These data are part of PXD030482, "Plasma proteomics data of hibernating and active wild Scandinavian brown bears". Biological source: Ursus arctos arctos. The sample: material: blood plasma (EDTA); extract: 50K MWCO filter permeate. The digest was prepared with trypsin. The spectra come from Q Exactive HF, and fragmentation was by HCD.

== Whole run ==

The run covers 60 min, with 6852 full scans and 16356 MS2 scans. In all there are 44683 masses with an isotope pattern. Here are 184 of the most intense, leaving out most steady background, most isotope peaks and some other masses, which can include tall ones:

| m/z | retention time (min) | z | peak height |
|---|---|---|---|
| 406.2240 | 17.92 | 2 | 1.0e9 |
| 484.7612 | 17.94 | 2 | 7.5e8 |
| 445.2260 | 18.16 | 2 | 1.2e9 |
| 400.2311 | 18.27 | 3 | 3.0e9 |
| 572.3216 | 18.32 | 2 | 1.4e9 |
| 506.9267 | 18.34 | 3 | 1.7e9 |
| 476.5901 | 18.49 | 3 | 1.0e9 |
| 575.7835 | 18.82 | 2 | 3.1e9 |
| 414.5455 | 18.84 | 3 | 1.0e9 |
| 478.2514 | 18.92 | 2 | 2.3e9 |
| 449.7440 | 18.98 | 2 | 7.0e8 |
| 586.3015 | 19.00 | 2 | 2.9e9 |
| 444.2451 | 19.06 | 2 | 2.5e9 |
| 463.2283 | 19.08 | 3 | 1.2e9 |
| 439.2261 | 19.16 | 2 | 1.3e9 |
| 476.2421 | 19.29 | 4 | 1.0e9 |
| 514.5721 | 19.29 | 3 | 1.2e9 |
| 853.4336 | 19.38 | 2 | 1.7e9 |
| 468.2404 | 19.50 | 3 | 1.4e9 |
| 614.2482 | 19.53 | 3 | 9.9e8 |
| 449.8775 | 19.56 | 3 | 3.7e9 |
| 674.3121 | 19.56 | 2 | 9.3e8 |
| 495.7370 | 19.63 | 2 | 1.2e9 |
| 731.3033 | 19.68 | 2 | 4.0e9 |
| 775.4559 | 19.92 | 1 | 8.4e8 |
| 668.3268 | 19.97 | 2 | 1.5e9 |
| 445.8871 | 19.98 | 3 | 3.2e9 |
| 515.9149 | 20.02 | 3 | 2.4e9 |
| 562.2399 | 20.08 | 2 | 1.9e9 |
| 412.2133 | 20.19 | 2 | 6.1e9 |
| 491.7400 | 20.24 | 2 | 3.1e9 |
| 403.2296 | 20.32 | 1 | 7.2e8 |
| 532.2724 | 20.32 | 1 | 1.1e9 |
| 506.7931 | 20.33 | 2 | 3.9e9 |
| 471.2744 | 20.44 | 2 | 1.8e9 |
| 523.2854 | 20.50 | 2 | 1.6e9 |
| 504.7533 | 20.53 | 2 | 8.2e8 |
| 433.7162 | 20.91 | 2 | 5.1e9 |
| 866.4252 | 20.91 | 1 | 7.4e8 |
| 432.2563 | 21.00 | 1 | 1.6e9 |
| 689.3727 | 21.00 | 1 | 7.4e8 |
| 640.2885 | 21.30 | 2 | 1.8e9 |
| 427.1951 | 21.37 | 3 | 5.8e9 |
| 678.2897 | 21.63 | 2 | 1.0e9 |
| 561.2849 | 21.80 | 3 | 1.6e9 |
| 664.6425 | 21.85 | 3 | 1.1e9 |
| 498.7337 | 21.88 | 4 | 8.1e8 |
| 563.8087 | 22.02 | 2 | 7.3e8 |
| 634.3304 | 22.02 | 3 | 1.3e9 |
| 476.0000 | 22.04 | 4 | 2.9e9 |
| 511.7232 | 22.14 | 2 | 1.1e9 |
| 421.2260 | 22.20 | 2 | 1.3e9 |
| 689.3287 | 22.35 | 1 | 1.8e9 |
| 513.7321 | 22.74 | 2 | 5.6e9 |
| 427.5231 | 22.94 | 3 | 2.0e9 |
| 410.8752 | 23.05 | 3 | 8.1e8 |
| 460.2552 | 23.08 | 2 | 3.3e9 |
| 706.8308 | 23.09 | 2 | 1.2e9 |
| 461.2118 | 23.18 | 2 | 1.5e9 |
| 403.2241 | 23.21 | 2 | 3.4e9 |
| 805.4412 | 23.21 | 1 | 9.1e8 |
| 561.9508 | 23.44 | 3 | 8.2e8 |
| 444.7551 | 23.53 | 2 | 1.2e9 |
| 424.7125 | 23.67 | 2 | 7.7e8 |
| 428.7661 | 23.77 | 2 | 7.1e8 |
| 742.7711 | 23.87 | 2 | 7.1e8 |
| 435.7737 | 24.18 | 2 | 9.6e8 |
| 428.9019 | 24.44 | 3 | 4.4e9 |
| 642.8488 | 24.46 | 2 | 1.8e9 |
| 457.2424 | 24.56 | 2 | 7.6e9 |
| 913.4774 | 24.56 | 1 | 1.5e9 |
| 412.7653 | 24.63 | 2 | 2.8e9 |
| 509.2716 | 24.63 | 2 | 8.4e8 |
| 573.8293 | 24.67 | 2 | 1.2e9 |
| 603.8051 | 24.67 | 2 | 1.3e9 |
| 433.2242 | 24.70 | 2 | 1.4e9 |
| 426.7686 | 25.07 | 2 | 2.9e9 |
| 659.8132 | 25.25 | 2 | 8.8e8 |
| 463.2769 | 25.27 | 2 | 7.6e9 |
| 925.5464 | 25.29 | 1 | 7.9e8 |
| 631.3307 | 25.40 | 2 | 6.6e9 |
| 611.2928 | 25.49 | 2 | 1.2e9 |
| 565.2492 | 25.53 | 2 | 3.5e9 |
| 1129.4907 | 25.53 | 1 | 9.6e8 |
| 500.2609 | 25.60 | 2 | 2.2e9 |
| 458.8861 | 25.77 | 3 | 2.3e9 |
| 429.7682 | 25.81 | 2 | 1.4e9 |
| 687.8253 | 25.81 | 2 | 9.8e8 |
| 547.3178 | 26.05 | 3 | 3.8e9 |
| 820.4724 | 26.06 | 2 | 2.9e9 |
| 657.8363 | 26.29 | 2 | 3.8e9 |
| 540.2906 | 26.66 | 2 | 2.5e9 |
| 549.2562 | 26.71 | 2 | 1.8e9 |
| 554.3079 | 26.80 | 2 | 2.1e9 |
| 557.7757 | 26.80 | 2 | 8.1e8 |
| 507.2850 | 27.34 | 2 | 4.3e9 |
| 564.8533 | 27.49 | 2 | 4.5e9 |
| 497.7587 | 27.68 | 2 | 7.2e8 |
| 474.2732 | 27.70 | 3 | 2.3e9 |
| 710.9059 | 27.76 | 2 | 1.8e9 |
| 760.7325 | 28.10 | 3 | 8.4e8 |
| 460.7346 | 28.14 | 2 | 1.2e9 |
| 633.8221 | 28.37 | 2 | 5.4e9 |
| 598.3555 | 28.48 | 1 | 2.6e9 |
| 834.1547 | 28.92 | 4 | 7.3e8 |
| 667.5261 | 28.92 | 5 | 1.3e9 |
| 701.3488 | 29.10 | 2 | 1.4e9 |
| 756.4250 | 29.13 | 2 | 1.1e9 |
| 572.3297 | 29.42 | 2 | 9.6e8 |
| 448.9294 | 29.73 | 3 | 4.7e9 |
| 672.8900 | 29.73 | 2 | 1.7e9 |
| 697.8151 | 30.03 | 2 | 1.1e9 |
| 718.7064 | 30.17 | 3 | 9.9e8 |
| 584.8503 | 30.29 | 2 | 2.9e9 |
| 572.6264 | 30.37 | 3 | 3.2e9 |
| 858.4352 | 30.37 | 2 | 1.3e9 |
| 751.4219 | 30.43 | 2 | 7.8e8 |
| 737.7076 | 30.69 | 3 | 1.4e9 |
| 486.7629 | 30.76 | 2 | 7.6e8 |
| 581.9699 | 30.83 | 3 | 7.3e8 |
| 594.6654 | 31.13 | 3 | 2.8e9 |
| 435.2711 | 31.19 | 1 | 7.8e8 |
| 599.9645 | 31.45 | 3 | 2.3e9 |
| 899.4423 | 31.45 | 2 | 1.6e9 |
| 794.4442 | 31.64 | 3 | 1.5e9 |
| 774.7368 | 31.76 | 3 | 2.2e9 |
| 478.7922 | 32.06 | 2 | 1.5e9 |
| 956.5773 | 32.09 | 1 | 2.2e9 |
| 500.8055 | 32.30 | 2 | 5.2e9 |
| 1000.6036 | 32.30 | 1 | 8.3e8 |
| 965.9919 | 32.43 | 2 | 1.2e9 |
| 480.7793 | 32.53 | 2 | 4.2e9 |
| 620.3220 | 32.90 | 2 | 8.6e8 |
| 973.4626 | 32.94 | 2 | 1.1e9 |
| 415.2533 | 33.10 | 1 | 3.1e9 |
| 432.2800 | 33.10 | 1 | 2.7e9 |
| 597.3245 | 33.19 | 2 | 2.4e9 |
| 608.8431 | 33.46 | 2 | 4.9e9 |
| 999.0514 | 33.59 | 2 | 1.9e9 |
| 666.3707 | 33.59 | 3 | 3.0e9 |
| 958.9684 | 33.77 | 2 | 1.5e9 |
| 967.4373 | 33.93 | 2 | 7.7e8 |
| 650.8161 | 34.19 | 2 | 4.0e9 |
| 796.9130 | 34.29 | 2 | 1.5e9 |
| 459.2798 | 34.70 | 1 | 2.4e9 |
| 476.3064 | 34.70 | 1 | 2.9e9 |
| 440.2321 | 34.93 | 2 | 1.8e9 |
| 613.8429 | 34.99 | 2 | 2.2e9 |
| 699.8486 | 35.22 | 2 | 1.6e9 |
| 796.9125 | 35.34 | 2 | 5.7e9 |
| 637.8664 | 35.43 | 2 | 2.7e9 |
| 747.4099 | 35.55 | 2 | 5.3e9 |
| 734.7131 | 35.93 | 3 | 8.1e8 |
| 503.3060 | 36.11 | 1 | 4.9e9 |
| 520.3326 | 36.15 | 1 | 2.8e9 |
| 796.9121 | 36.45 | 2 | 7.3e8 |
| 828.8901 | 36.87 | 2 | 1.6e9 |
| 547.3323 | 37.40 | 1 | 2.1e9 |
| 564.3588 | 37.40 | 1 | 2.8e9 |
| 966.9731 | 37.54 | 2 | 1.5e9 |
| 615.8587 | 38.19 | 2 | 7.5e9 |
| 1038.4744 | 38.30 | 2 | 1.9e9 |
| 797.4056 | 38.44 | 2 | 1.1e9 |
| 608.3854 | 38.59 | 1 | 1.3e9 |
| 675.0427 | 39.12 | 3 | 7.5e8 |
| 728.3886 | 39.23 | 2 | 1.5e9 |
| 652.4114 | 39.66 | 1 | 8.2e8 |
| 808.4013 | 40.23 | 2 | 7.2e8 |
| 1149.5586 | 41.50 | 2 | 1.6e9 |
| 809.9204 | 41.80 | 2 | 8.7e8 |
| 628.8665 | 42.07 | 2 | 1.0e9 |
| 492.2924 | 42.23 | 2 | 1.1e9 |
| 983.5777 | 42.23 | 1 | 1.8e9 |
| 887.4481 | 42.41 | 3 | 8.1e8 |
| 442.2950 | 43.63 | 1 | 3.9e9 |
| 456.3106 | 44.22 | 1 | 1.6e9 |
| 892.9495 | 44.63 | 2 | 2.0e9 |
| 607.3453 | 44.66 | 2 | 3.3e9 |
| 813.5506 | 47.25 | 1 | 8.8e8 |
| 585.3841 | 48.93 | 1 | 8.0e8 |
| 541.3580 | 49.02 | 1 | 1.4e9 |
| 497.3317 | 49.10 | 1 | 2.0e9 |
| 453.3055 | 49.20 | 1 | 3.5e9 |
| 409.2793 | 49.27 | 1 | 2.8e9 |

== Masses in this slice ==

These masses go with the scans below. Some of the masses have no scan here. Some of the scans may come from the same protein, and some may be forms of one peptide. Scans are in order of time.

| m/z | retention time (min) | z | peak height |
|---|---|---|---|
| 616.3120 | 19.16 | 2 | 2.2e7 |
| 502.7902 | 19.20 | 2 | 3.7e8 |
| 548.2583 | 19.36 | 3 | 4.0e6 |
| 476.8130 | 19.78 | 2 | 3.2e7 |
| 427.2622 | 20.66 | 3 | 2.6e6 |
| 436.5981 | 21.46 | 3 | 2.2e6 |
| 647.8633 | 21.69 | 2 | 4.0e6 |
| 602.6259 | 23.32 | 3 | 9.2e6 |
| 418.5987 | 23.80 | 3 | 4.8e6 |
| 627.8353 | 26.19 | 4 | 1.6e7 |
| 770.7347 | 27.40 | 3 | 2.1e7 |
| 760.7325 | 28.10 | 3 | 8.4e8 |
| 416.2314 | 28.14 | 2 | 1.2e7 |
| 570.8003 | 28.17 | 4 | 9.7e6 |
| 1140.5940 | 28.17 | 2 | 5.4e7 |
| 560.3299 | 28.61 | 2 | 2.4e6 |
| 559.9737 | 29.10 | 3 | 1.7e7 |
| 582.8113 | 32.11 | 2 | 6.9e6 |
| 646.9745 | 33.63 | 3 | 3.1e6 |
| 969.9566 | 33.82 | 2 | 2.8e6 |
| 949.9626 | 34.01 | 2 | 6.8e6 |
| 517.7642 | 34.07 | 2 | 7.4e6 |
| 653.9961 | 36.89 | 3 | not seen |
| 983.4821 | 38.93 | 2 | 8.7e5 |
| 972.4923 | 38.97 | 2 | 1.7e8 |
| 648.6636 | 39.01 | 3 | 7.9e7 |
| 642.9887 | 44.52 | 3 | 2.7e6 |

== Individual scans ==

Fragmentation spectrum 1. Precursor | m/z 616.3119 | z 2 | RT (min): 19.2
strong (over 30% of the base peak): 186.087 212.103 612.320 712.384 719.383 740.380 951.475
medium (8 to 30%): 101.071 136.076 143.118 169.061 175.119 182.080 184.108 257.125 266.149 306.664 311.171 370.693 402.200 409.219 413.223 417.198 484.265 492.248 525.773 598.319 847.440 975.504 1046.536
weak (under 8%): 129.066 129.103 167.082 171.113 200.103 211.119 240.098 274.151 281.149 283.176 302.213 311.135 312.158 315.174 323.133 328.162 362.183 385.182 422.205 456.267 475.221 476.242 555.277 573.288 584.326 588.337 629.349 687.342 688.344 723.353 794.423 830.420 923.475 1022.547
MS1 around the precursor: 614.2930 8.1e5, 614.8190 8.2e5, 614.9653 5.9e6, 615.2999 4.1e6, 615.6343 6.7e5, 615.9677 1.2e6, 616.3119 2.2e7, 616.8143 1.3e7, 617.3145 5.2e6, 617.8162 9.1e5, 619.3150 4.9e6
Ion assignments: 182.080 y1 +Y | 281.149 y2 +V | 492.248 y4 +PN | 413.223 b4 | 484.265 b5 +A | 612.320 b6 +Q | 306.664 b6(2+) | 740.380 b7 +Q | 370.693 b7(2+) | 951.475 b9 +PN | 476.242 b9(2+) | 525.773 b10(2+) +V | 475.221 y4-NH3 | 211.119 b2-NH3 | 723.353 b7-NH3 | 362.183 b7-NH3(2+) | 456.267 a5 | 584.326 a6 | 712.384 a7 | 923.475 a9 | 257.125 GQA internal | 311.171 PNV internal | 328.162 QAQ internal | 385.182 GQAQ internal | 101.071 imm(Q) | 136.076 imm(Y)
Sequence: ARGQAQQPNVY (secure, 99%)

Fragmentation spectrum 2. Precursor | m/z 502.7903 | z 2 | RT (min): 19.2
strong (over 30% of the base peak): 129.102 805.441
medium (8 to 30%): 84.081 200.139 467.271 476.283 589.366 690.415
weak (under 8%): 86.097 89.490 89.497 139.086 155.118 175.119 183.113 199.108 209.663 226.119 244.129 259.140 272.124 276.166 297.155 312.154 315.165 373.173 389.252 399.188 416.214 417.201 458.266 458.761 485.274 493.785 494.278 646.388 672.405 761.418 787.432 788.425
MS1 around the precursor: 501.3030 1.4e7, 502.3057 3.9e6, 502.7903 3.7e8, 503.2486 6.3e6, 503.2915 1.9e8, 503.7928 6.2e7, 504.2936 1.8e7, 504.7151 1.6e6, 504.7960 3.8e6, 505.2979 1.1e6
Ion assignments: 175.119 y1 +R | 276.166 y2 +T | 389.252 y3 +I | 476.283 y4 +S | 589.366 y5 +L | 690.415 y6 +T | 805.441 y7 +D | 467.271 y8(2+) +K | 200.139 b2 +AK | 315.165 b3 +D | 416.214 b4 +T | 259.140 y2-NH3 | 672.405 y6-H2O | 787.432 y7-H2O | 458.761 y8-NH3(2+) | 183.113 b2-NH3 | 297.155 b3-H2O | 399.188 b4-NH3 | 493.785 parent-H2O(2+) | 494.278 parent-NH3(2+) | 244.129 KD internal | 417.201 DTLS internal | 84.081 imm(K-NH3) | 86.097 imm(L/I)
Sequence: AKDTLSITR (secure, 99%)

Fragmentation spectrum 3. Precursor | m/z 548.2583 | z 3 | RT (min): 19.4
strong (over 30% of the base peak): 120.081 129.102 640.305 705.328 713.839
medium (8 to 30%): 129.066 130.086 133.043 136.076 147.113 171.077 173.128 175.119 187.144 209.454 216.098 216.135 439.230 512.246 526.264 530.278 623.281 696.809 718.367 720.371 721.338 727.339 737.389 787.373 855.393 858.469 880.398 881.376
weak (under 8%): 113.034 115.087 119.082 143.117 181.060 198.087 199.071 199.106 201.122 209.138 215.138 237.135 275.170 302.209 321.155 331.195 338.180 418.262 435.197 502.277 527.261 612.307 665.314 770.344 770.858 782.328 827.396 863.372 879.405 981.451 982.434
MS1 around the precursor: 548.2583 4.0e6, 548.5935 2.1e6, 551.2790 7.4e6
Ion assignments: 175.119 y1 +R | 338.180 y2 +Y | 439.230 y3 +T | 526.264 y4 +S | 640.305 y5 +N | 787.373 y6 +F | 665.314 y10(2+) | 713.839 y11(2+) +P | 770.858 y12(2+) +N | 216.098 b2 +TN | 727.339 b6 | 855.393 b7 +Q | 321.155 y2-NH3 | 623.281 y5-NH3 | 770.344 y6-NH3 | 705.328 y11-NH3(2+) | 198.087 b2-H2O | 199.071 b2-NH3 | 827.396 a7 | 512.246 PREE internal | 120.081 imm(F) | 136.076 imm(Y)
Sequence: TNPREEQFNSTYR isolated at M+1 (secure, 99%)

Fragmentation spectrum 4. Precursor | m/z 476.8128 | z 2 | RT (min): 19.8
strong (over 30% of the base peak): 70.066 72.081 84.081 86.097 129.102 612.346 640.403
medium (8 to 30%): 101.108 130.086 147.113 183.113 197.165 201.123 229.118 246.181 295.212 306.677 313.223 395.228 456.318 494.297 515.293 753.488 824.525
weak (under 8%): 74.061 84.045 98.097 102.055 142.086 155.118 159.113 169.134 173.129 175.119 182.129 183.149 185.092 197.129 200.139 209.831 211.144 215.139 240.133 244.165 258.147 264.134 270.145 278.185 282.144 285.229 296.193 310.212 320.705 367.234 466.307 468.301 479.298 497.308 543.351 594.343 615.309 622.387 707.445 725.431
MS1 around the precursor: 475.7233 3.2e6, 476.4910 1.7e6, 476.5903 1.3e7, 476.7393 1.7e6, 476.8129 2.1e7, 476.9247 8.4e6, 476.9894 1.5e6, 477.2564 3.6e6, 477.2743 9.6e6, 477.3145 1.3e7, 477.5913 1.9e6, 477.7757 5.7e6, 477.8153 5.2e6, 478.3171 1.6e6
Ion assignments: 147.113 y1 +K | 246.181 y2 +V | 456.318 y4 +PI | 543.351 y5 +S | 640.403 y6 +P | 320.705 y6(2+) | 753.488 y7 +L | 824.525 y8 +A | 200.139 b2 +KA | 313.223 b3 +L | 497.308 b5 +PS | 707.445 b7 +PI | 129.102 y1-H2O | 130.086 y1-NH3 | 622.387 y6-H2O | 182.129 b2-H2O | 183.113 b2-NH3 | 295.212 b3-H2O | 197.129 b4-NH3(2+) | 479.298 b5-H2O | 101.108 a1 | 285.229 a3 | 468.301 parent-NH3(2+) | 183.149 LP-CO internal | 185.092 PS internal | 211.144 LP internal | 264.134 PSP-H2O internal | 282.144 PSP internal | 310.212 PIV internal | 395.228 LPSP internal | 494.297 PSPIV internal | 70.066 imm(P) | 72.081 imm(V) | 84.081 imm(K-NH3) | 86.097 imm(L/I)
Sequence: KALPSPIVK (secure, 99%)

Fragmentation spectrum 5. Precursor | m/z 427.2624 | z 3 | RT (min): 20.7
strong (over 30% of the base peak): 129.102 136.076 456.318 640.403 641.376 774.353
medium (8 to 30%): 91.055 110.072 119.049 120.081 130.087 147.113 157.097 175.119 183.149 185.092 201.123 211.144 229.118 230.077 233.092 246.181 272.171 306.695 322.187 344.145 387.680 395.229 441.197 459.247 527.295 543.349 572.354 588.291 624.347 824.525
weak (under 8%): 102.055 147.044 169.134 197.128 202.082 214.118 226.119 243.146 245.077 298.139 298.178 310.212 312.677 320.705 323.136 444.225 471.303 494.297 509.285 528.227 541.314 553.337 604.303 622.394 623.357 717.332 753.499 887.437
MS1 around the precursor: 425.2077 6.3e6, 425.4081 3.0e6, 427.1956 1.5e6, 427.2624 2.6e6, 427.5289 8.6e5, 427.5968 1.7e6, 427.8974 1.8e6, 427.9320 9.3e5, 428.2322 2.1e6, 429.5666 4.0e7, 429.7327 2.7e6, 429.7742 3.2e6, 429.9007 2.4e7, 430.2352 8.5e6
Relative to scan 4, this peptide measures about 327.15 Da heavier. Recurring here: scan 4's y1, y2, y4, y5, y6, y6(2+) and y8. Shifted by that mass: scan 4's b2 to 527.295 (b5 here).
Ion assignments: 147.113 y1 +K | 246.181 y2 +V | 456.318 y4 +PI | 543.349 y5 +S | 640.403 y6 +P | 320.705 y6(2+) | 824.525 y8 +AL | 214.118 b2 +VN | 527.295 b5 +NKA | 129.102 y1-H2O | 130.087 y1-NH3 | 622.394 y6-H2O | 509.285 b5-H2O | 623.357 b6-NH3 | 298.178 LPS internal | 310.212 PIV internal | 395.229 LPSP internal | 494.297 PSPIV internal
Sequence: VNNKALPSPIVK (secure, 99%)
Likely co-fragmented peptide: YNDLGEEHFR, charge 3, m/z 427.19; its peaks: 175.119 y1 | 322.187 y2 | 459.247 y3 | 588.291 y4 | 717.332 y5 | 774.353 y6 | 887.437 y7

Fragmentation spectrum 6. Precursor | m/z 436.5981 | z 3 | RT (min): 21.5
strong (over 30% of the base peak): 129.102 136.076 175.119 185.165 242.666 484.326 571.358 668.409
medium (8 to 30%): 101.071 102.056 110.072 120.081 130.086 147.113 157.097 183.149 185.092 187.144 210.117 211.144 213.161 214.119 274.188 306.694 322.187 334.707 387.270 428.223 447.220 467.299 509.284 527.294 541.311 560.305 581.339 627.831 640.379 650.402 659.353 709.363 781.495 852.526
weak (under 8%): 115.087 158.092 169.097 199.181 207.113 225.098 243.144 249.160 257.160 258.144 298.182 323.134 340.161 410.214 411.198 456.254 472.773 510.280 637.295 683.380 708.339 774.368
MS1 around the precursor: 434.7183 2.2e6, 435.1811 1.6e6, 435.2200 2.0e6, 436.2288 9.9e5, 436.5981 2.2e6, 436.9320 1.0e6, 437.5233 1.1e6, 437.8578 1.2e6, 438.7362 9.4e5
Ion assignments: 175.119 y1 +R | 274.188 y2 +V | 387.270 y3 +I | 484.326 y4 +P | 242.666 y4(2+) | 571.358 y5 +S | 668.409 y6 +P | 334.707 y6(2+) | 781.495 y7 +L | 852.526 y8 +A | 214.119 b2 +VN | 456.254 b4 +NK | 527.294 b5 +A | 640.379 b6 +L | 158.092 y1-NH3 | 257.160 y2-NH3 | 467.299 y4-NH3 | 650.402 y6-H2O | 509.284 b5-H2O | 157.097 PS-CO internal | 183.149 LP-CO internal | 185.092 PS internal | 185.165 IV-CO internal | 211.144 LP internal | 213.161 IV internal | 243.144 NK internal | 428.223 NNKA internal
Sequence: VNNKALPSPIVR (secure, 99%)

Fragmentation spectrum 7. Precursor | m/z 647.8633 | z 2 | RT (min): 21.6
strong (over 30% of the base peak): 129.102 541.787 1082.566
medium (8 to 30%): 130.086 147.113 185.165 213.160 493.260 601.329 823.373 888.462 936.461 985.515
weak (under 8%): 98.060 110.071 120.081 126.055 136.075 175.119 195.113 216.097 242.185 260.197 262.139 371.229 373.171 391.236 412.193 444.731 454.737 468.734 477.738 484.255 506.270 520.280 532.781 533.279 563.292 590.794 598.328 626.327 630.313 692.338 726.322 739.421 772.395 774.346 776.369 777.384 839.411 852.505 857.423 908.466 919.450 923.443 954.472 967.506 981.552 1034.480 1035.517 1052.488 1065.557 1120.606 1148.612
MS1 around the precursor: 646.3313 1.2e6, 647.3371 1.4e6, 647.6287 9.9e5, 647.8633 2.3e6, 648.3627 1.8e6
Ion assignments: 147.113 y1 +K | 260.197 y2 +I | 391.236 y3 +M | 520.280 y4 +E | 888.462 y7 +PRD | 444.731 y7(2+) | 985.515 y8 +P | 493.260 y8(2+) | 1082.566 y9 +P | 541.787 y9(2+) | 598.328 y10(2+) +L | 213.160 b2 +VL | 1148.612 b10 | 129.102 y1-H2O | 130.086 y1-NH3 | 242.185 y2-H2O | 967.506 y8-H2O | 484.255 y8-H2O(2+) | 532.781 y9-H2O(2+) | 533.279 y9-NH3(2+) | 185.165 a2 | 195.113 PP internal | 563.292 PPPRD internal | 692.338 PPPRDE internal | 726.322 PPRDEM internal
Sequence: VLPPPRDEMIK (secure, 99%)

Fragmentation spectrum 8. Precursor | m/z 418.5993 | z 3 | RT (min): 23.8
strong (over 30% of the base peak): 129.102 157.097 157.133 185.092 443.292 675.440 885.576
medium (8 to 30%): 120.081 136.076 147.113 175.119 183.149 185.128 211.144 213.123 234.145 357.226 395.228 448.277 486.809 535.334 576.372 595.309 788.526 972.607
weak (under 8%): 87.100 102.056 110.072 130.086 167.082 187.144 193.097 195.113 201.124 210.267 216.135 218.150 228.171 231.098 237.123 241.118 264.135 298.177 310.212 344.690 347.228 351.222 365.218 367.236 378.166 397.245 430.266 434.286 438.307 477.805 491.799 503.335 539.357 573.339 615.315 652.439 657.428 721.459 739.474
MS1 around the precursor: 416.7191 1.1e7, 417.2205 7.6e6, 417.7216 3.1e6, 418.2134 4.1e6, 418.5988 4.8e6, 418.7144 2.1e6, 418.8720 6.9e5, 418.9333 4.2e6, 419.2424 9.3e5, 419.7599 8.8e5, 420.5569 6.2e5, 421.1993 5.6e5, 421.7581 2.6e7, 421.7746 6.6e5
Ion assignments: 147.113 y1 +K | 234.145 y2 +S | 347.228 y3 +I | 448.277 y4 +T | 576.372 y5 +K | 675.440 y6 +V | 788.526 y7 +I | 885.576 y8 +P | 443.292 y8(2+) | 972.607 y9 +S | 486.809 y9(2+) | 535.334 y10(2+) +P | 357.226 y10(3+) | 185.128 b2 +AL | 129.102 y1-H2O | 130.086 y1-NH3 | 216.135 y2-H2O | 430.266 y4-H2O | 657.428 y6-H2O | 434.286 y8-H2O(2+) | 477.805 y9-H2O(2+) | 157.133 a2 | 157.097 PS-CO internal | 167.082 PS-H2O internal | 183.149 LP-CO internal | 185.092 PS internal | 201.124 IS internal | 211.144 LP internal | 228.171 VK internal | 298.177 LPS internal | 310.212 PIV internal | 395.228 LPSP internal | 397.245 SPIV internal | 438.307 PIVK internal | 539.357 PIVKT internal | 652.439 PIVKTI internal
Sequence: ALPSPIVKTISK (secure, 99%)

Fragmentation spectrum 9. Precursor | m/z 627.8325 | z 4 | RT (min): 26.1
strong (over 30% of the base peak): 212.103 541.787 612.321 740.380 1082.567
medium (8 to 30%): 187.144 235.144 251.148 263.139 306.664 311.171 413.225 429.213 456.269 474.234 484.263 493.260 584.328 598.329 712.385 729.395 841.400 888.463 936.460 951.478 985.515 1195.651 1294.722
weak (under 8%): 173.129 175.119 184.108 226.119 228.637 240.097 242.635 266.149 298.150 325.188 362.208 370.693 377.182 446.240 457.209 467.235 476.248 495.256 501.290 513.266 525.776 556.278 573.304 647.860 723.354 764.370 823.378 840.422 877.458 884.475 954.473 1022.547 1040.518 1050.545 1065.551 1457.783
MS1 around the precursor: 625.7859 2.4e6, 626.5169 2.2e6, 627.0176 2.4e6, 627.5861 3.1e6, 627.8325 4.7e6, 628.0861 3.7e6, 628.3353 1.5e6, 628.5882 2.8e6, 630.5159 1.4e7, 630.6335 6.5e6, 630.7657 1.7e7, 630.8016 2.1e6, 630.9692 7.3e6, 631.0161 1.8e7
Ion assignments: 888.463 y7 | 985.515 y8 +P | 493.260 y8(2+) | 1082.567 y9 +P | 541.787 y9(2+) | 1195.651 y10 +L | 598.329 y10(2+) | 1294.722 y11 +V | 647.860 y11(2+) | 1457.783 y12 +Y | 729.395 y12(2+) | 884.475 y15(2+) +PNV | 413.225 b4 | 484.263 b5 +A | 242.635 b5(2+) | 612.321 b6 +Q | 306.664 b6(2+) | 740.380 b7 +Q | 370.693 b7(2+) | 951.478 b9 +PN | 1050.545 b10 +V | 525.776 b10(2+) | 467.235 b5-NH3 | 298.150 b6-NH3(2+) | 723.354 b7-NH3 | 456.269 a5 | 584.328 a6 | 712.385 a7 | 1022.547 a10 | 184.108 PN-CO internal | 212.103 PN internal | 226.119 QP internal | 235.144 VY-CO internal | 263.139 VY internal | 311.171 PNV internal | 362.208 VYV internal | 377.182 NVY internal | 474.234 PNVY internal | 476.248 NVYV internal | 573.304 PNVYV internal
Sequence: ARGQAQQPNVYVLPPPRDEMIK isolated at M+1 (probable, 90%)

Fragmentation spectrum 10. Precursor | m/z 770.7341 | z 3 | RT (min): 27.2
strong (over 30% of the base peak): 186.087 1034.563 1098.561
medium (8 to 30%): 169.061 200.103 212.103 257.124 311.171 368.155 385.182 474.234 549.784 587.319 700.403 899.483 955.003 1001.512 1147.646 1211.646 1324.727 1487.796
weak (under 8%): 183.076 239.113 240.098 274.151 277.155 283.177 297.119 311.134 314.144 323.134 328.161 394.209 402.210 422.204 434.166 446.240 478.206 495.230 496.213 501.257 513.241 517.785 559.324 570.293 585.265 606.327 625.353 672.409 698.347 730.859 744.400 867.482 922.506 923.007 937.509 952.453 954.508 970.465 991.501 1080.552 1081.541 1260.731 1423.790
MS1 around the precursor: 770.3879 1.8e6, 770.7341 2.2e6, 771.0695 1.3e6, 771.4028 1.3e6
Ion assignments: no ion series assigned
Sequence: unassigned

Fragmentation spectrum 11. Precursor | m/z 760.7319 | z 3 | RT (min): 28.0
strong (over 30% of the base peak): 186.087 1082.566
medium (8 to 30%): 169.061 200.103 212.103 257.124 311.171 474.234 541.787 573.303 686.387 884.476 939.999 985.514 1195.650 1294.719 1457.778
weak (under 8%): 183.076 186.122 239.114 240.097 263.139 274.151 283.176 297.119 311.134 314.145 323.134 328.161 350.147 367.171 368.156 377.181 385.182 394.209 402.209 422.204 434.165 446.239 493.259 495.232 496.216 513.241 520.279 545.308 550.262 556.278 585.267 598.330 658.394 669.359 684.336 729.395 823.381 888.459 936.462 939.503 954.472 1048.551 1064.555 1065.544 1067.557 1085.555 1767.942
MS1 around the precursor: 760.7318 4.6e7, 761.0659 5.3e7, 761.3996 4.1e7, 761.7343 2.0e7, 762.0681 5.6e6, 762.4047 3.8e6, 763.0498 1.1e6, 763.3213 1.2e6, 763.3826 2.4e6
Compared with scan 7, this peptide measures about 985.46 Da heavier. The peaks in common include that scan's y4, y7, y8, y8(2+), y9, y9(2+) and y10(2+).
Ion assignments: 520.279 y4 | 888.459 y7 +PRD | 985.514 y8 +P | 493.259 y8(2+) | 1082.566 y9 +P | 541.787 y9(2+) | 1195.650 y10 +L | 598.330 y10(2+) | 1294.719 y11 +V | 1457.778 y12 +Y | 729.395 y12(2+) | 1767.942 y15 +PNV | 884.476 y15(2+) | 186.087 b2 +GQ | 257.124 b3 +A | 385.182 b4 +Q | 513.241 b5 +Q | 1064.555 y9-H2O | 1065.544 y9-NH3 | 939.503 y16-H2O(2+) | 939.999 y16-NH3(2+) | 169.061 b2-NH3 | 239.114 b3-H2O | 240.097 b3-NH3 | 367.171 b4-H2O | 368.156 b4-NH3 | 495.232 b5-H2O | 496.216 b5-NH3 | 200.103 QA internal | 212.103 PN internal | 263.139 VY internal | 311.171 PNV internal | 328.161 QAQ internal | 377.181 NVY internal | 474.234 PNVY internal | 573.303 PNVYV internal | 686.387 PNVYVL internal
Sequence: GQAQQPNVYVLPPPRDEMIK (secure, 99%)

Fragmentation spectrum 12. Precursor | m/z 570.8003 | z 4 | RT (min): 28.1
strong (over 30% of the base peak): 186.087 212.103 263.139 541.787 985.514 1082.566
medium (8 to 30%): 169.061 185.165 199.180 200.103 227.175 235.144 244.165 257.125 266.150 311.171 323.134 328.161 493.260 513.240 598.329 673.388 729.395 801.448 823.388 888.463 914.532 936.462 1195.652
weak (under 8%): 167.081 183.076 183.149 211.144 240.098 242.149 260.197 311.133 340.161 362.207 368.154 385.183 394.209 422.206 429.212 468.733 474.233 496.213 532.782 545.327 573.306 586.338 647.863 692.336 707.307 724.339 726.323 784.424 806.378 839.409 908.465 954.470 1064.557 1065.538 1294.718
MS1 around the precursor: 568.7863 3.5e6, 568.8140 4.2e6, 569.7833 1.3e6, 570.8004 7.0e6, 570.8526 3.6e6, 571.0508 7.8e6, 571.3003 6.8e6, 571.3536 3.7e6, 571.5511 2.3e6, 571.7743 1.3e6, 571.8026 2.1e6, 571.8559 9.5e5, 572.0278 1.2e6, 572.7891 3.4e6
The same neutral mass as scan 11, at another charge and at about the same time. Shared peaks include scan 11's y8, y8(2+), y9, y9(2+), y10, y10(2+), y11 and y12(2+).
Ion assignments: 260.197 y2 +IK | 888.463 y7 | 985.514 y8 +P | 493.260 y8(2+) | 1082.566 y9 +P | 541.787 y9(2+) | 1195.652 y10 +L | 598.329 y10(2+) | 1294.718 y11 +V | 647.863 y11(2+) | 729.395 y12(2+) +Y | 186.087 b2 +GQ | 257.125 b3 +A | 385.183 b4 +Q | 513.240 b5 +Q | 724.339 b7 +PN | 1064.557 y9-H2O | 1065.538 y9-NH3 | 532.782 y9-H2O(2+) | 169.061 b2-NH3 | 240.098 b3-NH3 | 368.154 b4-NH3 | 496.213 b5-NH3 | 707.307 b7-NH3 | 806.378 b8-NH3 | 183.149 LP-CO internal | 200.103 QA internal | 211.144 LP internal | 212.103 PN internal | 235.144 VY-CO internal | 263.139 VY internal | 311.171 PNV internal | 328.161 QAQ internal | 340.161 QPN internal | 362.207 VYV internal | 474.233 PNVY internal | 573.306 PNVYV internal | 692.336 PPPRDE internal | 726.323 PPRDEM internal
Sequence: GQAQQPNVYVLPPPRDEMIK (secure, 99%)
Likely co-fragmented peptide: LLLQQTSLPK, charge 2, m/z 570.85; its peaks: 227.175 b2 | 244.165 y2 | 545.327 y5 | 673.388 y6 | 801.448 y7 | 914.532 y8

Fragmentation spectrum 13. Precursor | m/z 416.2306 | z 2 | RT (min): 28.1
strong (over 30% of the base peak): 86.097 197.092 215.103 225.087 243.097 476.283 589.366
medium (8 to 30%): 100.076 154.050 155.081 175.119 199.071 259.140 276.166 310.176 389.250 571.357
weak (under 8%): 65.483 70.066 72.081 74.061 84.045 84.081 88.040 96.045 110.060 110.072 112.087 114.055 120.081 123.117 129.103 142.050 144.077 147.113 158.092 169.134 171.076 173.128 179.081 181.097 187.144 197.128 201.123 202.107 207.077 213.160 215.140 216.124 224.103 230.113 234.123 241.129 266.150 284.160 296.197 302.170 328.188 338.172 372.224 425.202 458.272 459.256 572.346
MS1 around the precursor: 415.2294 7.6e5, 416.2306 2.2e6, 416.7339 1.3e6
Against scan 2, this peptide measures about 173.12 Da lighter. Shared peaks include that scan's y1, y2, y3, y4 and y5. Shifted by that mass: that scan's b3 to 142.050 (b1 here), b4 to 243.097 (b2 here).
Ion assignments: 175.119 y1 +R | 276.166 y2 +T | 389.250 y3 +I | 476.283 y4 +S | 589.366 y5 +L | 142.050 b1 +[Delta:H(2)C(2)]-D | 243.097 b2 +T | 158.092 y1-NH3 | 259.140 y2-NH3 | 372.224 y3-NH3 | 458.272 y4-H2O | 459.256 y4-NH3 | 571.357 y5-H2O | 225.087 b2-H2O | 338.172 b3-H2O | 425.202 b4-H2O | 114.055 a1 | 215.103 a2 | 328.188 a3 | 173.128 LS-CO internal | 187.144 TL-CO internal | 197.128 TL-H2O internal | 201.123 LS internal | 215.140 TL internal | 284.160 TLS-H2O internal | 302.170 TLS internal | 74.061 imm(T) | 86.097 imm(L/I) | 88.040 imm(D) | 112.087 imm(R-NH3)
Sequence: [Delta:H(2)C(2)]-DTLSITR (probable, 85%)

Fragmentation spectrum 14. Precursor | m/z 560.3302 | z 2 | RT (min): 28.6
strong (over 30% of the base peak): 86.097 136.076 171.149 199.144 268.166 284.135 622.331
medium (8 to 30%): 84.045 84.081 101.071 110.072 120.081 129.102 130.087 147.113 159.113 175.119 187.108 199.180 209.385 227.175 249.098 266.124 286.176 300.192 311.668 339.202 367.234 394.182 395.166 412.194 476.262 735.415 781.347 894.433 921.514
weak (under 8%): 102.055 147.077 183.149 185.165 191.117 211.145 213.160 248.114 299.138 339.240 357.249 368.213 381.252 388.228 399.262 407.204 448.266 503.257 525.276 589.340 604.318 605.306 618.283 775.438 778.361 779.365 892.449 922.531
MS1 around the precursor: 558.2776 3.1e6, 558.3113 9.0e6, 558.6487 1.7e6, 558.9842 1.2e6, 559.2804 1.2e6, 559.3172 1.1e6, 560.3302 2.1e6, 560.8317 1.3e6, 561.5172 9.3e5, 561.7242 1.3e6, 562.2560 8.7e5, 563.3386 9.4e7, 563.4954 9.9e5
Ion assignments: 147.077 y1 +Q | 284.135 y2 +H | 412.194 y3 +Q | 525.276 y4 +I | 622.331 y5 +P | 311.668 y5(2+) | 735.415 y6 +L | 368.213 y6(2+) | 921.514 y8 +SV | 199.144 b2 +VV | 286.176 b3 +S | 266.124 y2-H2O | 394.182 y3-H2O | 395.166 y3-NH3 | 605.306 y5-NH3 | 268.166 b3-H2O | 367.234 b4-H2O | 171.149 a2 | 159.113 VS-CO internal | 183.149 LP-CO internal | 185.165 VL-CO internal | 187.108 VS internal | 211.145 LP internal | 213.160 VL internal | 300.192 SVL internal | 339.202 PIQ internal | 399.262 VSVL internal | 476.262 PIQH internal | 84.045 imm(Q-NH3) | 86.097 imm(L/I) | 101.071 imm(Q) | 110.072 imm(H)
Sequence: VVSVLPIQHQ (secure, 99%)

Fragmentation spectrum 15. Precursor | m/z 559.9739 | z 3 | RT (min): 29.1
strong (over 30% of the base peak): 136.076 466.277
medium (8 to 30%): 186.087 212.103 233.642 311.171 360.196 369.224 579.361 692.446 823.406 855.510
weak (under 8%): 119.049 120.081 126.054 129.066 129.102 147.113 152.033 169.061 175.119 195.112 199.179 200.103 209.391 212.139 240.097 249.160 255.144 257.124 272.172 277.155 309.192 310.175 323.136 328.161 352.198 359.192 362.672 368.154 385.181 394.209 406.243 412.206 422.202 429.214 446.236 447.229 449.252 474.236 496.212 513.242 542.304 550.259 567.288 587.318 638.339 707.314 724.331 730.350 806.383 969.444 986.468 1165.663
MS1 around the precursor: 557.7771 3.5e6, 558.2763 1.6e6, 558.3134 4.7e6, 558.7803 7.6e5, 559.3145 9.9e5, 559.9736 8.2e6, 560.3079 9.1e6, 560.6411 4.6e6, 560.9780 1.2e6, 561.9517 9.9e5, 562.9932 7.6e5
Ion assignments: no ion series assigned
Sequence: unidentified

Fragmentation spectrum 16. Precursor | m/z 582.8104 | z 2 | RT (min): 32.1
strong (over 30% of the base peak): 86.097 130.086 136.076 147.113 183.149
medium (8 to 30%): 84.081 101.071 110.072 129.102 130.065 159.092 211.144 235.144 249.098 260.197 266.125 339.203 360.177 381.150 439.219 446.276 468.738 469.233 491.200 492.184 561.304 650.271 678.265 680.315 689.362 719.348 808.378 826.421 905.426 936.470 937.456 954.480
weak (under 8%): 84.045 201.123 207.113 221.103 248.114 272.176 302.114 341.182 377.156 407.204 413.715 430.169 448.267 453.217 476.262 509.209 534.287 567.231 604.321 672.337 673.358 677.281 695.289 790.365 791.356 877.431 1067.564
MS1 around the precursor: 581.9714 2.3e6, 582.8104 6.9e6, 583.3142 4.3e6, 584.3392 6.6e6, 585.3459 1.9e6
Ion assignments: 147.113 y1 +K | 260.197 y2 +L | 446.276 y3 +W | 561.304 y4 +D | 689.362 y5 +Q | 826.421 y6 +H | 413.715 y6(2+) | 954.480 y7 +Q | 1067.564 y8 +I | 534.287 y8(2+) | 211.144 b2 +PI | 339.203 b3 +Q | 476.262 b4 +H | 604.321 b5 +Q | 719.348 b6 +D | 360.177 b6(2+) | 905.426 b7 +W | 453.217 b7(2+) | 129.102 y1-H2O | 130.086 y1-NH3 | 672.337 y5-NH3 | 936.470 y7-H2O | 937.456 y7-NH3 | 468.738 y7-H2O(2+) | 469.233 y7-NH3(2+) | 183.149 a2 | 448.267 a4 | 877.431 a7 | 266.125 QH internal | 302.114 DW internal | 381.150 HQD internal | 430.169 QDW internal | 509.209 QHQD internal | 567.231 HQDW internal | 84.045 imm(Q-NH3) | 84.081 imm(K-NH3) | 86.097 imm(L/I) | 101.071 imm(Q) | 110.072 imm(H) | 159.092 imm(W)
Sequence: PIQHQDWLK (secure, 99%)

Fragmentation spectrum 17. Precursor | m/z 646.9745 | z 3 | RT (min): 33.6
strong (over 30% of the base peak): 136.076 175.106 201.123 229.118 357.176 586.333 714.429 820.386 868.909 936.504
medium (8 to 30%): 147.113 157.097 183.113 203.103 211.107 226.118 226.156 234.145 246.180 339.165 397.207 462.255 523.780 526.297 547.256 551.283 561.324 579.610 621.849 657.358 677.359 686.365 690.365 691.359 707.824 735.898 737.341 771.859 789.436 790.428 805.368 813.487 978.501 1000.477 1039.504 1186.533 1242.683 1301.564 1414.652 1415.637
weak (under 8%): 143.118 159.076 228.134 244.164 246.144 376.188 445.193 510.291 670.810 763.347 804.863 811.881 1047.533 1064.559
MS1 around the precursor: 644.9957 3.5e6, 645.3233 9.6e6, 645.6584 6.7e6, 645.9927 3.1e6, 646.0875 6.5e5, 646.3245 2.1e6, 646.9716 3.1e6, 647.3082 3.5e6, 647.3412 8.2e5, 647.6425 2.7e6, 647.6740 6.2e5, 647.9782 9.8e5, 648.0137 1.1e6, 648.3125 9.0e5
Ion assignments: 147.113 y1 +K | 234.145 y2 +S | 510.291 y4 +LY | 657.358 y5 +F | 978.501 y8 +GTY | 547.256 y9(2+) +D | 1301.564 y11 +D[Cation:Na]A | 1414.652 y12 +L | 707.824 y12(2+) | 771.859 y13(2+) +Q | 820.386 y14(2+) +P | 868.909 y15(2+) +P | 579.610 y15(3+) | 203.103 b2 +TT | 397.207 b4 +PP | 763.347 y13-NH3(2+) | 811.881 y14-NH3(2+) | 175.106 a2 | 136.076 imm(Y)
Sequence: TTPPQLDADGTYFLYSK with a sodium ion in place of a proton (+21.982 Da); the site is not settled (probable, 90%)

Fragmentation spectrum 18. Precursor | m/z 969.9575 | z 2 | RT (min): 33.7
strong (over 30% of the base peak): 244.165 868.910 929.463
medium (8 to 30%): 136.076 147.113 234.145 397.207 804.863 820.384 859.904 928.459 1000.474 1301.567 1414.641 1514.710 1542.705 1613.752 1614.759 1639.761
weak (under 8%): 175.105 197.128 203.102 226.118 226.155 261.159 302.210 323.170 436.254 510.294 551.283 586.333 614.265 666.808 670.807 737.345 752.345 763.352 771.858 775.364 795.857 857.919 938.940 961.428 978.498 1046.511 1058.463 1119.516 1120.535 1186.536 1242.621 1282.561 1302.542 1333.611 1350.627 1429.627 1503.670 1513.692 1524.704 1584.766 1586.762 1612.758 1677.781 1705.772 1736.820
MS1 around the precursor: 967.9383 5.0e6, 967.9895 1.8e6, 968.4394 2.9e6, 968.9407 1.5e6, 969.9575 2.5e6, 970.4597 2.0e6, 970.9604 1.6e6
The same neutral mass as scan 17, in a different charge state and at about the same time. A modification may sit on another residue here, which would move the fragments between the two sites. Recurring here: scan 17's y2, y4, y8, y11, y12, y13(2+), y14(2+) and y15(2+).
Ion assignments: 147.113 y1 +K | 234.145 y2 +S | 510.294 y4 +LY | 978.498 y8 | 1186.536 y10 +AD[Cation:Na] | 1301.567 y11 +D | 1414.641 y12 +L | 771.858 y13(2+) +Q | 1639.761 y14 +P | 820.384 y14(2+) | 1736.820 y15 +P | 868.910 y15(2+) | 203.102 b2 +TT | 397.207 b4 +PP | 961.428 b9 | 1282.561 b12 +GTY | 1429.627 b13 +F | 1542.705 b14 +L | 1705.772 b15 +Y | 763.352 y13-NH3(2+) | 859.904 y15-H2O(2+) | 1524.704 b14-H2O | 175.105 a2 | 1514.710 a14 | 1677.781 a15 | 226.118 PQ internal | 261.159 FL internal | 323.170 PPQ internal | 436.254 PPQL internal | 551.283 PPQLD internal | 136.076 imm(Y)
Sequence: TTPPQLDADGTYFLYSK with a sodium ion in place of a proton (+21.982 Da); the site is not settled (probable, 90%)

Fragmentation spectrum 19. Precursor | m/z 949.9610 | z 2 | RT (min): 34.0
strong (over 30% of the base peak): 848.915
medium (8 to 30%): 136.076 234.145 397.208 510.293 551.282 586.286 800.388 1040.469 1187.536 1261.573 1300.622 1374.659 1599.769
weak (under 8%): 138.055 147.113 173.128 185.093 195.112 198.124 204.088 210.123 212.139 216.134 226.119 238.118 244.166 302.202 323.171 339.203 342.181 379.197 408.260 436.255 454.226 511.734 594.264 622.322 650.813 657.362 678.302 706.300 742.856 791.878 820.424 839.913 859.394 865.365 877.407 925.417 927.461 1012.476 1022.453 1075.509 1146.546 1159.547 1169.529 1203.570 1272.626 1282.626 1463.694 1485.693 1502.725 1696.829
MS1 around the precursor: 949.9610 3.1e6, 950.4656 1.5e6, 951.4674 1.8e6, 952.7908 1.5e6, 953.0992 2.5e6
Compared with scan 18, this peptide measures about 39.99 Da lighter. Shared peaks include that scan's b4, y1, y2 and y4. Shifted by that mass: scan 18's b14 to 1502.725, y10 to 1146.546, y11 to 1261.573, y12 to 1374.659, y14 to 1599.769.
Ion assignments: 147.113 y1 +K | 234.145 y2 +S | 510.293 y4 +LY | 657.362 y5 +F | 820.424 y6 +Y | 1075.509 y9 +D[Dehydrated]GT | 1146.546 y10 +A | 1261.573 y11 +D | 1374.659 y12 +L | 1599.769 y14 +PQ | 800.388 y14(2+) | 1696.829 y15 +P | 848.915 y15(2+) | 397.208 b4 | 1502.725 b14 | 216.134 y2-H2O | 742.856 y13-H2O(2+) | 791.878 y14-NH3(2+) | 839.913 y15-H2O(2+) | 185.093 b2-H2O | 379.197 b4-H2O | 1485.693 b14-NH3 | 195.112 PP internal | 198.124 PQ-CO internal | 226.119 PQ internal | 323.171 PPQ internal | 339.203 PQL internal | 436.255 PPQL internal | 454.226 PQLD internal | 551.282 PPQLD internal | 622.322 PPQLDA internal | 136.076 imm(Y)
Sequence: TTPPQLDAD[Dehydrated]GTYFLYSK (uncertain, 55%); TTPPQLDADGT[Dehydrated]YFLYSK (outside chance, 35%)
The doubt is over which residue is modified.

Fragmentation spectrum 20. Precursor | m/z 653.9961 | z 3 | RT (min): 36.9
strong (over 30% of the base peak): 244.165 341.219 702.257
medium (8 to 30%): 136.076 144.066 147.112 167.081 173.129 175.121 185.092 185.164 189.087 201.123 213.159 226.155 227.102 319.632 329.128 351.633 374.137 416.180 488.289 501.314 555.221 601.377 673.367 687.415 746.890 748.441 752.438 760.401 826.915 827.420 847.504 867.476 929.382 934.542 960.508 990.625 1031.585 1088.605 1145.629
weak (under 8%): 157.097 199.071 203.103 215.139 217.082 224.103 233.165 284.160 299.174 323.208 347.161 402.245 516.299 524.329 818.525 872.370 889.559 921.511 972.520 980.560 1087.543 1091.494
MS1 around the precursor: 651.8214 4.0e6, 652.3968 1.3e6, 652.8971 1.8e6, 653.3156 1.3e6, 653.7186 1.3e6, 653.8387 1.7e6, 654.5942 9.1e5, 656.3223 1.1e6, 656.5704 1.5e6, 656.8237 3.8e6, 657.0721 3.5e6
Ion assignments: 147.112 y1 +K | 244.165 y2 +P | 341.219 y3 +P | 488.289 y4 +F | 601.377 y5 +I | 748.441 y6 +F | 847.504 y7 +V | 934.542 y8 +S | 1031.585 y9 +P | 516.299 y9(2+) | 1088.605 y10 +G | 1145.629 y11 +G | 329.128 b3 +C[Carbamidomethyl]PA | 555.221 b5 +PE | 702.257 b6 +M[Oxidation] | 872.370 b8 +LG | 929.382 b9 +G | 226.155 y2-H2O | 323.208 y3-H2O | 157.097 PS-CO internal | 167.081 PS-H2O internal | 185.092 PS internal | 227.102 PE internal | 284.160 PSV internal | 374.137 PEM[Oxidation] internal
Sequence: C[Carbamidomethyl]PAPEM[Oxidation]LGGPSVFIFPPK (secure, 99%)

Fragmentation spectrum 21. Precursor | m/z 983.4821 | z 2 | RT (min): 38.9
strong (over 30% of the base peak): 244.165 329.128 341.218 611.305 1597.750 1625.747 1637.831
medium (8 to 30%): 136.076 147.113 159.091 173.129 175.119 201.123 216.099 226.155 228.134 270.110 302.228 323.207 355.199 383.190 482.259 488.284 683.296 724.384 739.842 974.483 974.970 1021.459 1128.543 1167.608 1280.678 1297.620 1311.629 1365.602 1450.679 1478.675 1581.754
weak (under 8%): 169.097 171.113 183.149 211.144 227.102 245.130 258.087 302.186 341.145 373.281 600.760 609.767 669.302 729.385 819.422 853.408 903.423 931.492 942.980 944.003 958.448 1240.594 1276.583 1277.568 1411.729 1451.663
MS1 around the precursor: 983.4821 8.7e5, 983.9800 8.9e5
Ion assignments: no ion series assigned
Sequence: no reliable match

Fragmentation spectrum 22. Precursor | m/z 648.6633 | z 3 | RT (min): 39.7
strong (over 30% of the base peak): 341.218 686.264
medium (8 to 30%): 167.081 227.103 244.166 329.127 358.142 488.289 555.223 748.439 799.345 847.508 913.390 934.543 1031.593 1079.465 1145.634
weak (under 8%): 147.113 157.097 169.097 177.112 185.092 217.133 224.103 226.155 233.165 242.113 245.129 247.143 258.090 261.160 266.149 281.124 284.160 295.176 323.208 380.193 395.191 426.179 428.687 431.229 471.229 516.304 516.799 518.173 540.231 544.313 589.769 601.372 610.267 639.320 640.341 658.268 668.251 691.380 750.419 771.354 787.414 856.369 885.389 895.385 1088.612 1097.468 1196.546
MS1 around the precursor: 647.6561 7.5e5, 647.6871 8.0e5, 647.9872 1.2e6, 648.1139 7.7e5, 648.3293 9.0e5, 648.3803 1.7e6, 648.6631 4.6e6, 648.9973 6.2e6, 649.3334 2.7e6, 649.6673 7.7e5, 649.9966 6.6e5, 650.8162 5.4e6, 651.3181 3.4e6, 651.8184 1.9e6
Compared with scan 20, this peptide measures about 16.00 Da lighter. The peaks in common include that scan's y5, y6, y7, y8, y9, y9(2+), y10 and y11. Shifted by that mass: that scan's b6 to 686.264, b8 to 856.369, b9 to 913.390.
Ion assignments: 147.113 y1 +K | 244.166 y2 +P | 341.218 y3 +P | 488.289 y4 +F | 601.372 y5 +I | 748.439 y6 +F | 847.508 y7 +V | 934.543 y8 +S | 1031.593 y9 +P | 516.304 y9(2+) | 1088.612 y10 +G | 1145.634 y11 +G | 258.090 b2 +C[Carbamidomethyl]P | 329.127 b3 +A | 426.179 b4 +P | 555.223 b5 +E | 686.264 b6 +M | 799.345 b7 +L | 856.369 b8 +G | 913.390 b9 +G | 1097.468 b11 +PS | 1196.546 b12 +V | 226.155 y2-H2O | 323.208 y3-H2O | 668.251 b6-H2O | 895.385 b9-H2O | 1079.465 b11-H2O | 658.268 a6 | 771.354 a7 | 157.097 PS-CO internal | 167.081 PS-H2O internal | 169.097 PA internal | 185.092 PS internal | 217.133 FP-CO internal | 224.103 GPS-H2O internal | 227.103 PE internal | 233.165 FI-CO internal | 242.113 GPS internal | 245.129 FP internal | 247.143 VF internal | 261.160 FI internal | 266.149 PAP internal | 284.160 PSV internal | 358.142 PEM internal | 395.191 PAPE internal | 431.229 PSVF internal | 471.229 PEML internal | 544.313 PSVFI internal | 639.320 PAPEML internal | 691.380 PSVFIF internal
Sequence: C[Carbamidomethyl]PAPEMLGGPSVFIFPPK (secure, 98%)

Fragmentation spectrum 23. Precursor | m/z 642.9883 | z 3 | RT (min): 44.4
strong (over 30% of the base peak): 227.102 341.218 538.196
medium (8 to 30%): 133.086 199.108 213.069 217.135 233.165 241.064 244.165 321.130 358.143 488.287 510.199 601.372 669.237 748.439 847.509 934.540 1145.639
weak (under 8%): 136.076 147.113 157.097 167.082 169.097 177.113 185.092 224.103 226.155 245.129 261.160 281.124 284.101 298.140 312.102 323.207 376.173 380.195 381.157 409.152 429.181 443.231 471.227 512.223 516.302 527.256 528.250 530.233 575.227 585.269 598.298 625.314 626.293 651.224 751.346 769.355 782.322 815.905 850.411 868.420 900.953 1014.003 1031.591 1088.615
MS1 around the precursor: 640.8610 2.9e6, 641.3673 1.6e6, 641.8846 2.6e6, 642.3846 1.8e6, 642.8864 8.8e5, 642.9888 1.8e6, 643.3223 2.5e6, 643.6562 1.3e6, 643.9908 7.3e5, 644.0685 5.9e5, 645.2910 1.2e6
Compared with scan 22, the neutral mass is about 17.03 Da lighter. The peaks in common include scan 22's y5, y6, y7, y8, y9, y9(2+), y10 and y11. Moved by the same mass: that scan's b2 to 241.064, b3 to 312.102, b4 to 409.152, b5 to 538.196, b6 to 669.237.
Ion assignments: 147.113 y1 +K | 244.165 y2 +P | 341.218 y3 +P | 488.287 y4 +F | 601.372 y5 +I | 748.439 y6 +F | 847.509 y7 +V | 934.540 y8 +S | 1031.591 y9 +P | 516.302 y9(2+) | 1088.615 y10 +G | 1145.639 y11 +G | 241.064 b2 +C[Pyro-carbamidomethyl]P | 312.102 b3 +A | 409.152 b4 +P | 538.196 b5 +E | 669.237 b6 +M | 782.322 b7 +L | 226.155 y2-H2O | 323.207 y3-H2O | 651.224 b6-H2O | 213.069 a2 | 381.157 a4 | 510.199 a5 | 157.097 PS-CO internal | 167.082 PS-H2O internal | 169.097 PA internal | 185.092 PS internal | 199.108 PE-CO internal | 217.135 FP-CO internal | 227.102 PE internal | 233.165 FI-CO internal | 245.129 FP internal | 261.160 FI internal | 298.140 APE internal | 358.143 PEM internal | 429.181 APEM internal | 471.227 PEML internal | 528.250 PEMLG internal | 585.269 PEMLGG internal
Sequence: C[Pyro-carbamidomethyl]PAPEMLGGPSVFIFPPK (favoured, 75%)

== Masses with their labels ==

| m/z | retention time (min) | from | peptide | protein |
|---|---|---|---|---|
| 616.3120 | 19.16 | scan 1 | ARGQAQQPNVY | Ig-like domain-containing protein (A0A452RR23) |
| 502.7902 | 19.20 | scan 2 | AKDTLSITR | Ig-like domain-containing protein (A0A452RR23) |
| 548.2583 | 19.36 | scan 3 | TNPREEQFNSTYR isolated at M+1 | Ig-like domain-containing protein (A0A452RR23) |
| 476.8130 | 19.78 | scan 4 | KALPSPIVK | a variant or close relative of Ig-like domain-containing protein (A0A452RR23) |
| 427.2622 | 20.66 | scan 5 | VNNKALPSPIVK | a variant or close relative of Ig-like domain-containing protein (A0A452RR23) |
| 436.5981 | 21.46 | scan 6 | VNNKALPSPIVR | Ig-like domain-containing protein (A0A452RR23) |
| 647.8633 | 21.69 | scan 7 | VLPPPRDEMIK | Ig-like domain-containing protein (A0A452RR23) |
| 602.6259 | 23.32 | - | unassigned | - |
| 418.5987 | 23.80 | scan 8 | ALPSPIVKTISK | a variant or close relative of Ig-like domain-containing protein (A0A452RR23) |
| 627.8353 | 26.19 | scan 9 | ARGQAQQPNVYVLPPPRDEMIK isolated at M+1 | Ig-like domain-containing protein (A0A452RR23) |
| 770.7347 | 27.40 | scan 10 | unassigned | - |
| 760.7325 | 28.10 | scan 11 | GQAQQPNVYVLPPPRDEMIK | Ig-like domain-containing protein (A0A452RR23) |
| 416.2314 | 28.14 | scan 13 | [Delta:H(2)C(2)]-DTLSITR | Ig-like domain-containing protein (A0A452RR23) |
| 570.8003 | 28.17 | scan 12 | GQAQQPNVYVLPPPRDEMIK | Ig-like domain-containing protein (A0A452RR23) |
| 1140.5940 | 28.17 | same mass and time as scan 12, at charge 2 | GQAQQPNVYVLPPPRDEMIK | Ig-like domain-containing protein (A0A452RR23) |
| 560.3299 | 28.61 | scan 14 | VVSVLPIQHQ | Ig-like domain-containing protein (A0A452RR23) |
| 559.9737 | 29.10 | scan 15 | unassigned | - |
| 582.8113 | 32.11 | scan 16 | PIQHQDWLK | Ig-like domain-containing protein (A0A452RR23) |
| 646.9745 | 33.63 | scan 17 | TTPPQLDADGTYFLYSK with a sodium ion in place of a proton (+21.982 Da) (unlocalised) | Ig-like domain-containing protein (A0A452RR23) |
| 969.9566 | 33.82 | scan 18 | TTPPQLDADGTYFLYSK and a sodium ion in place of a proton (+21.982 Da), position not fixed by the fragments | Ig-like domain-containing protein (A0A452RR23) |
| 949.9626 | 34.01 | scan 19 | TTPPQLDAD[Dehydrated]GTYFLYSK (site uncertain) | Ig-like domain-containing protein (A0A452RR23) |
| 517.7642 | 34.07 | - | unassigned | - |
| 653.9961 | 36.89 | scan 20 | C[Carbamidomethyl]PAPEM[Oxidation]LGGPSVFIFPPK | Ig-like domain-containing protein (A0A452RR23) |
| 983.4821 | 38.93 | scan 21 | unassigned | - |
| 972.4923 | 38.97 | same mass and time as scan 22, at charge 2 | C[Carbamidomethyl]PAPEMLGGPSVFIFPPK | Ig-like domain-containing protein (A0A452RR23) |
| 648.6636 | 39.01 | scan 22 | C[Carbamidomethyl]PAPEMLGGPSVFIFPPK | Ig-like domain-containing protein (A0A452RR23) |
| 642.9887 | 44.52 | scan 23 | C[Pyro-carbamidomethyl]PAPEMLGGPSVFIFPPK (uncertain) | Ig-like domain-containing protein (A0A452RR23), if the peptide is right |

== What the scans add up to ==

- Scans 1, 2, 3, 4, 5, 6, 7, 8, 9, 11, 12, 13, 14, 16, 17, 18, 19, 20 and 22: 15 peptides of Ig-like domain-containing protein (A0A452RR23, Ursus americanus) or of its close relatives. Scan 23 may belong here too.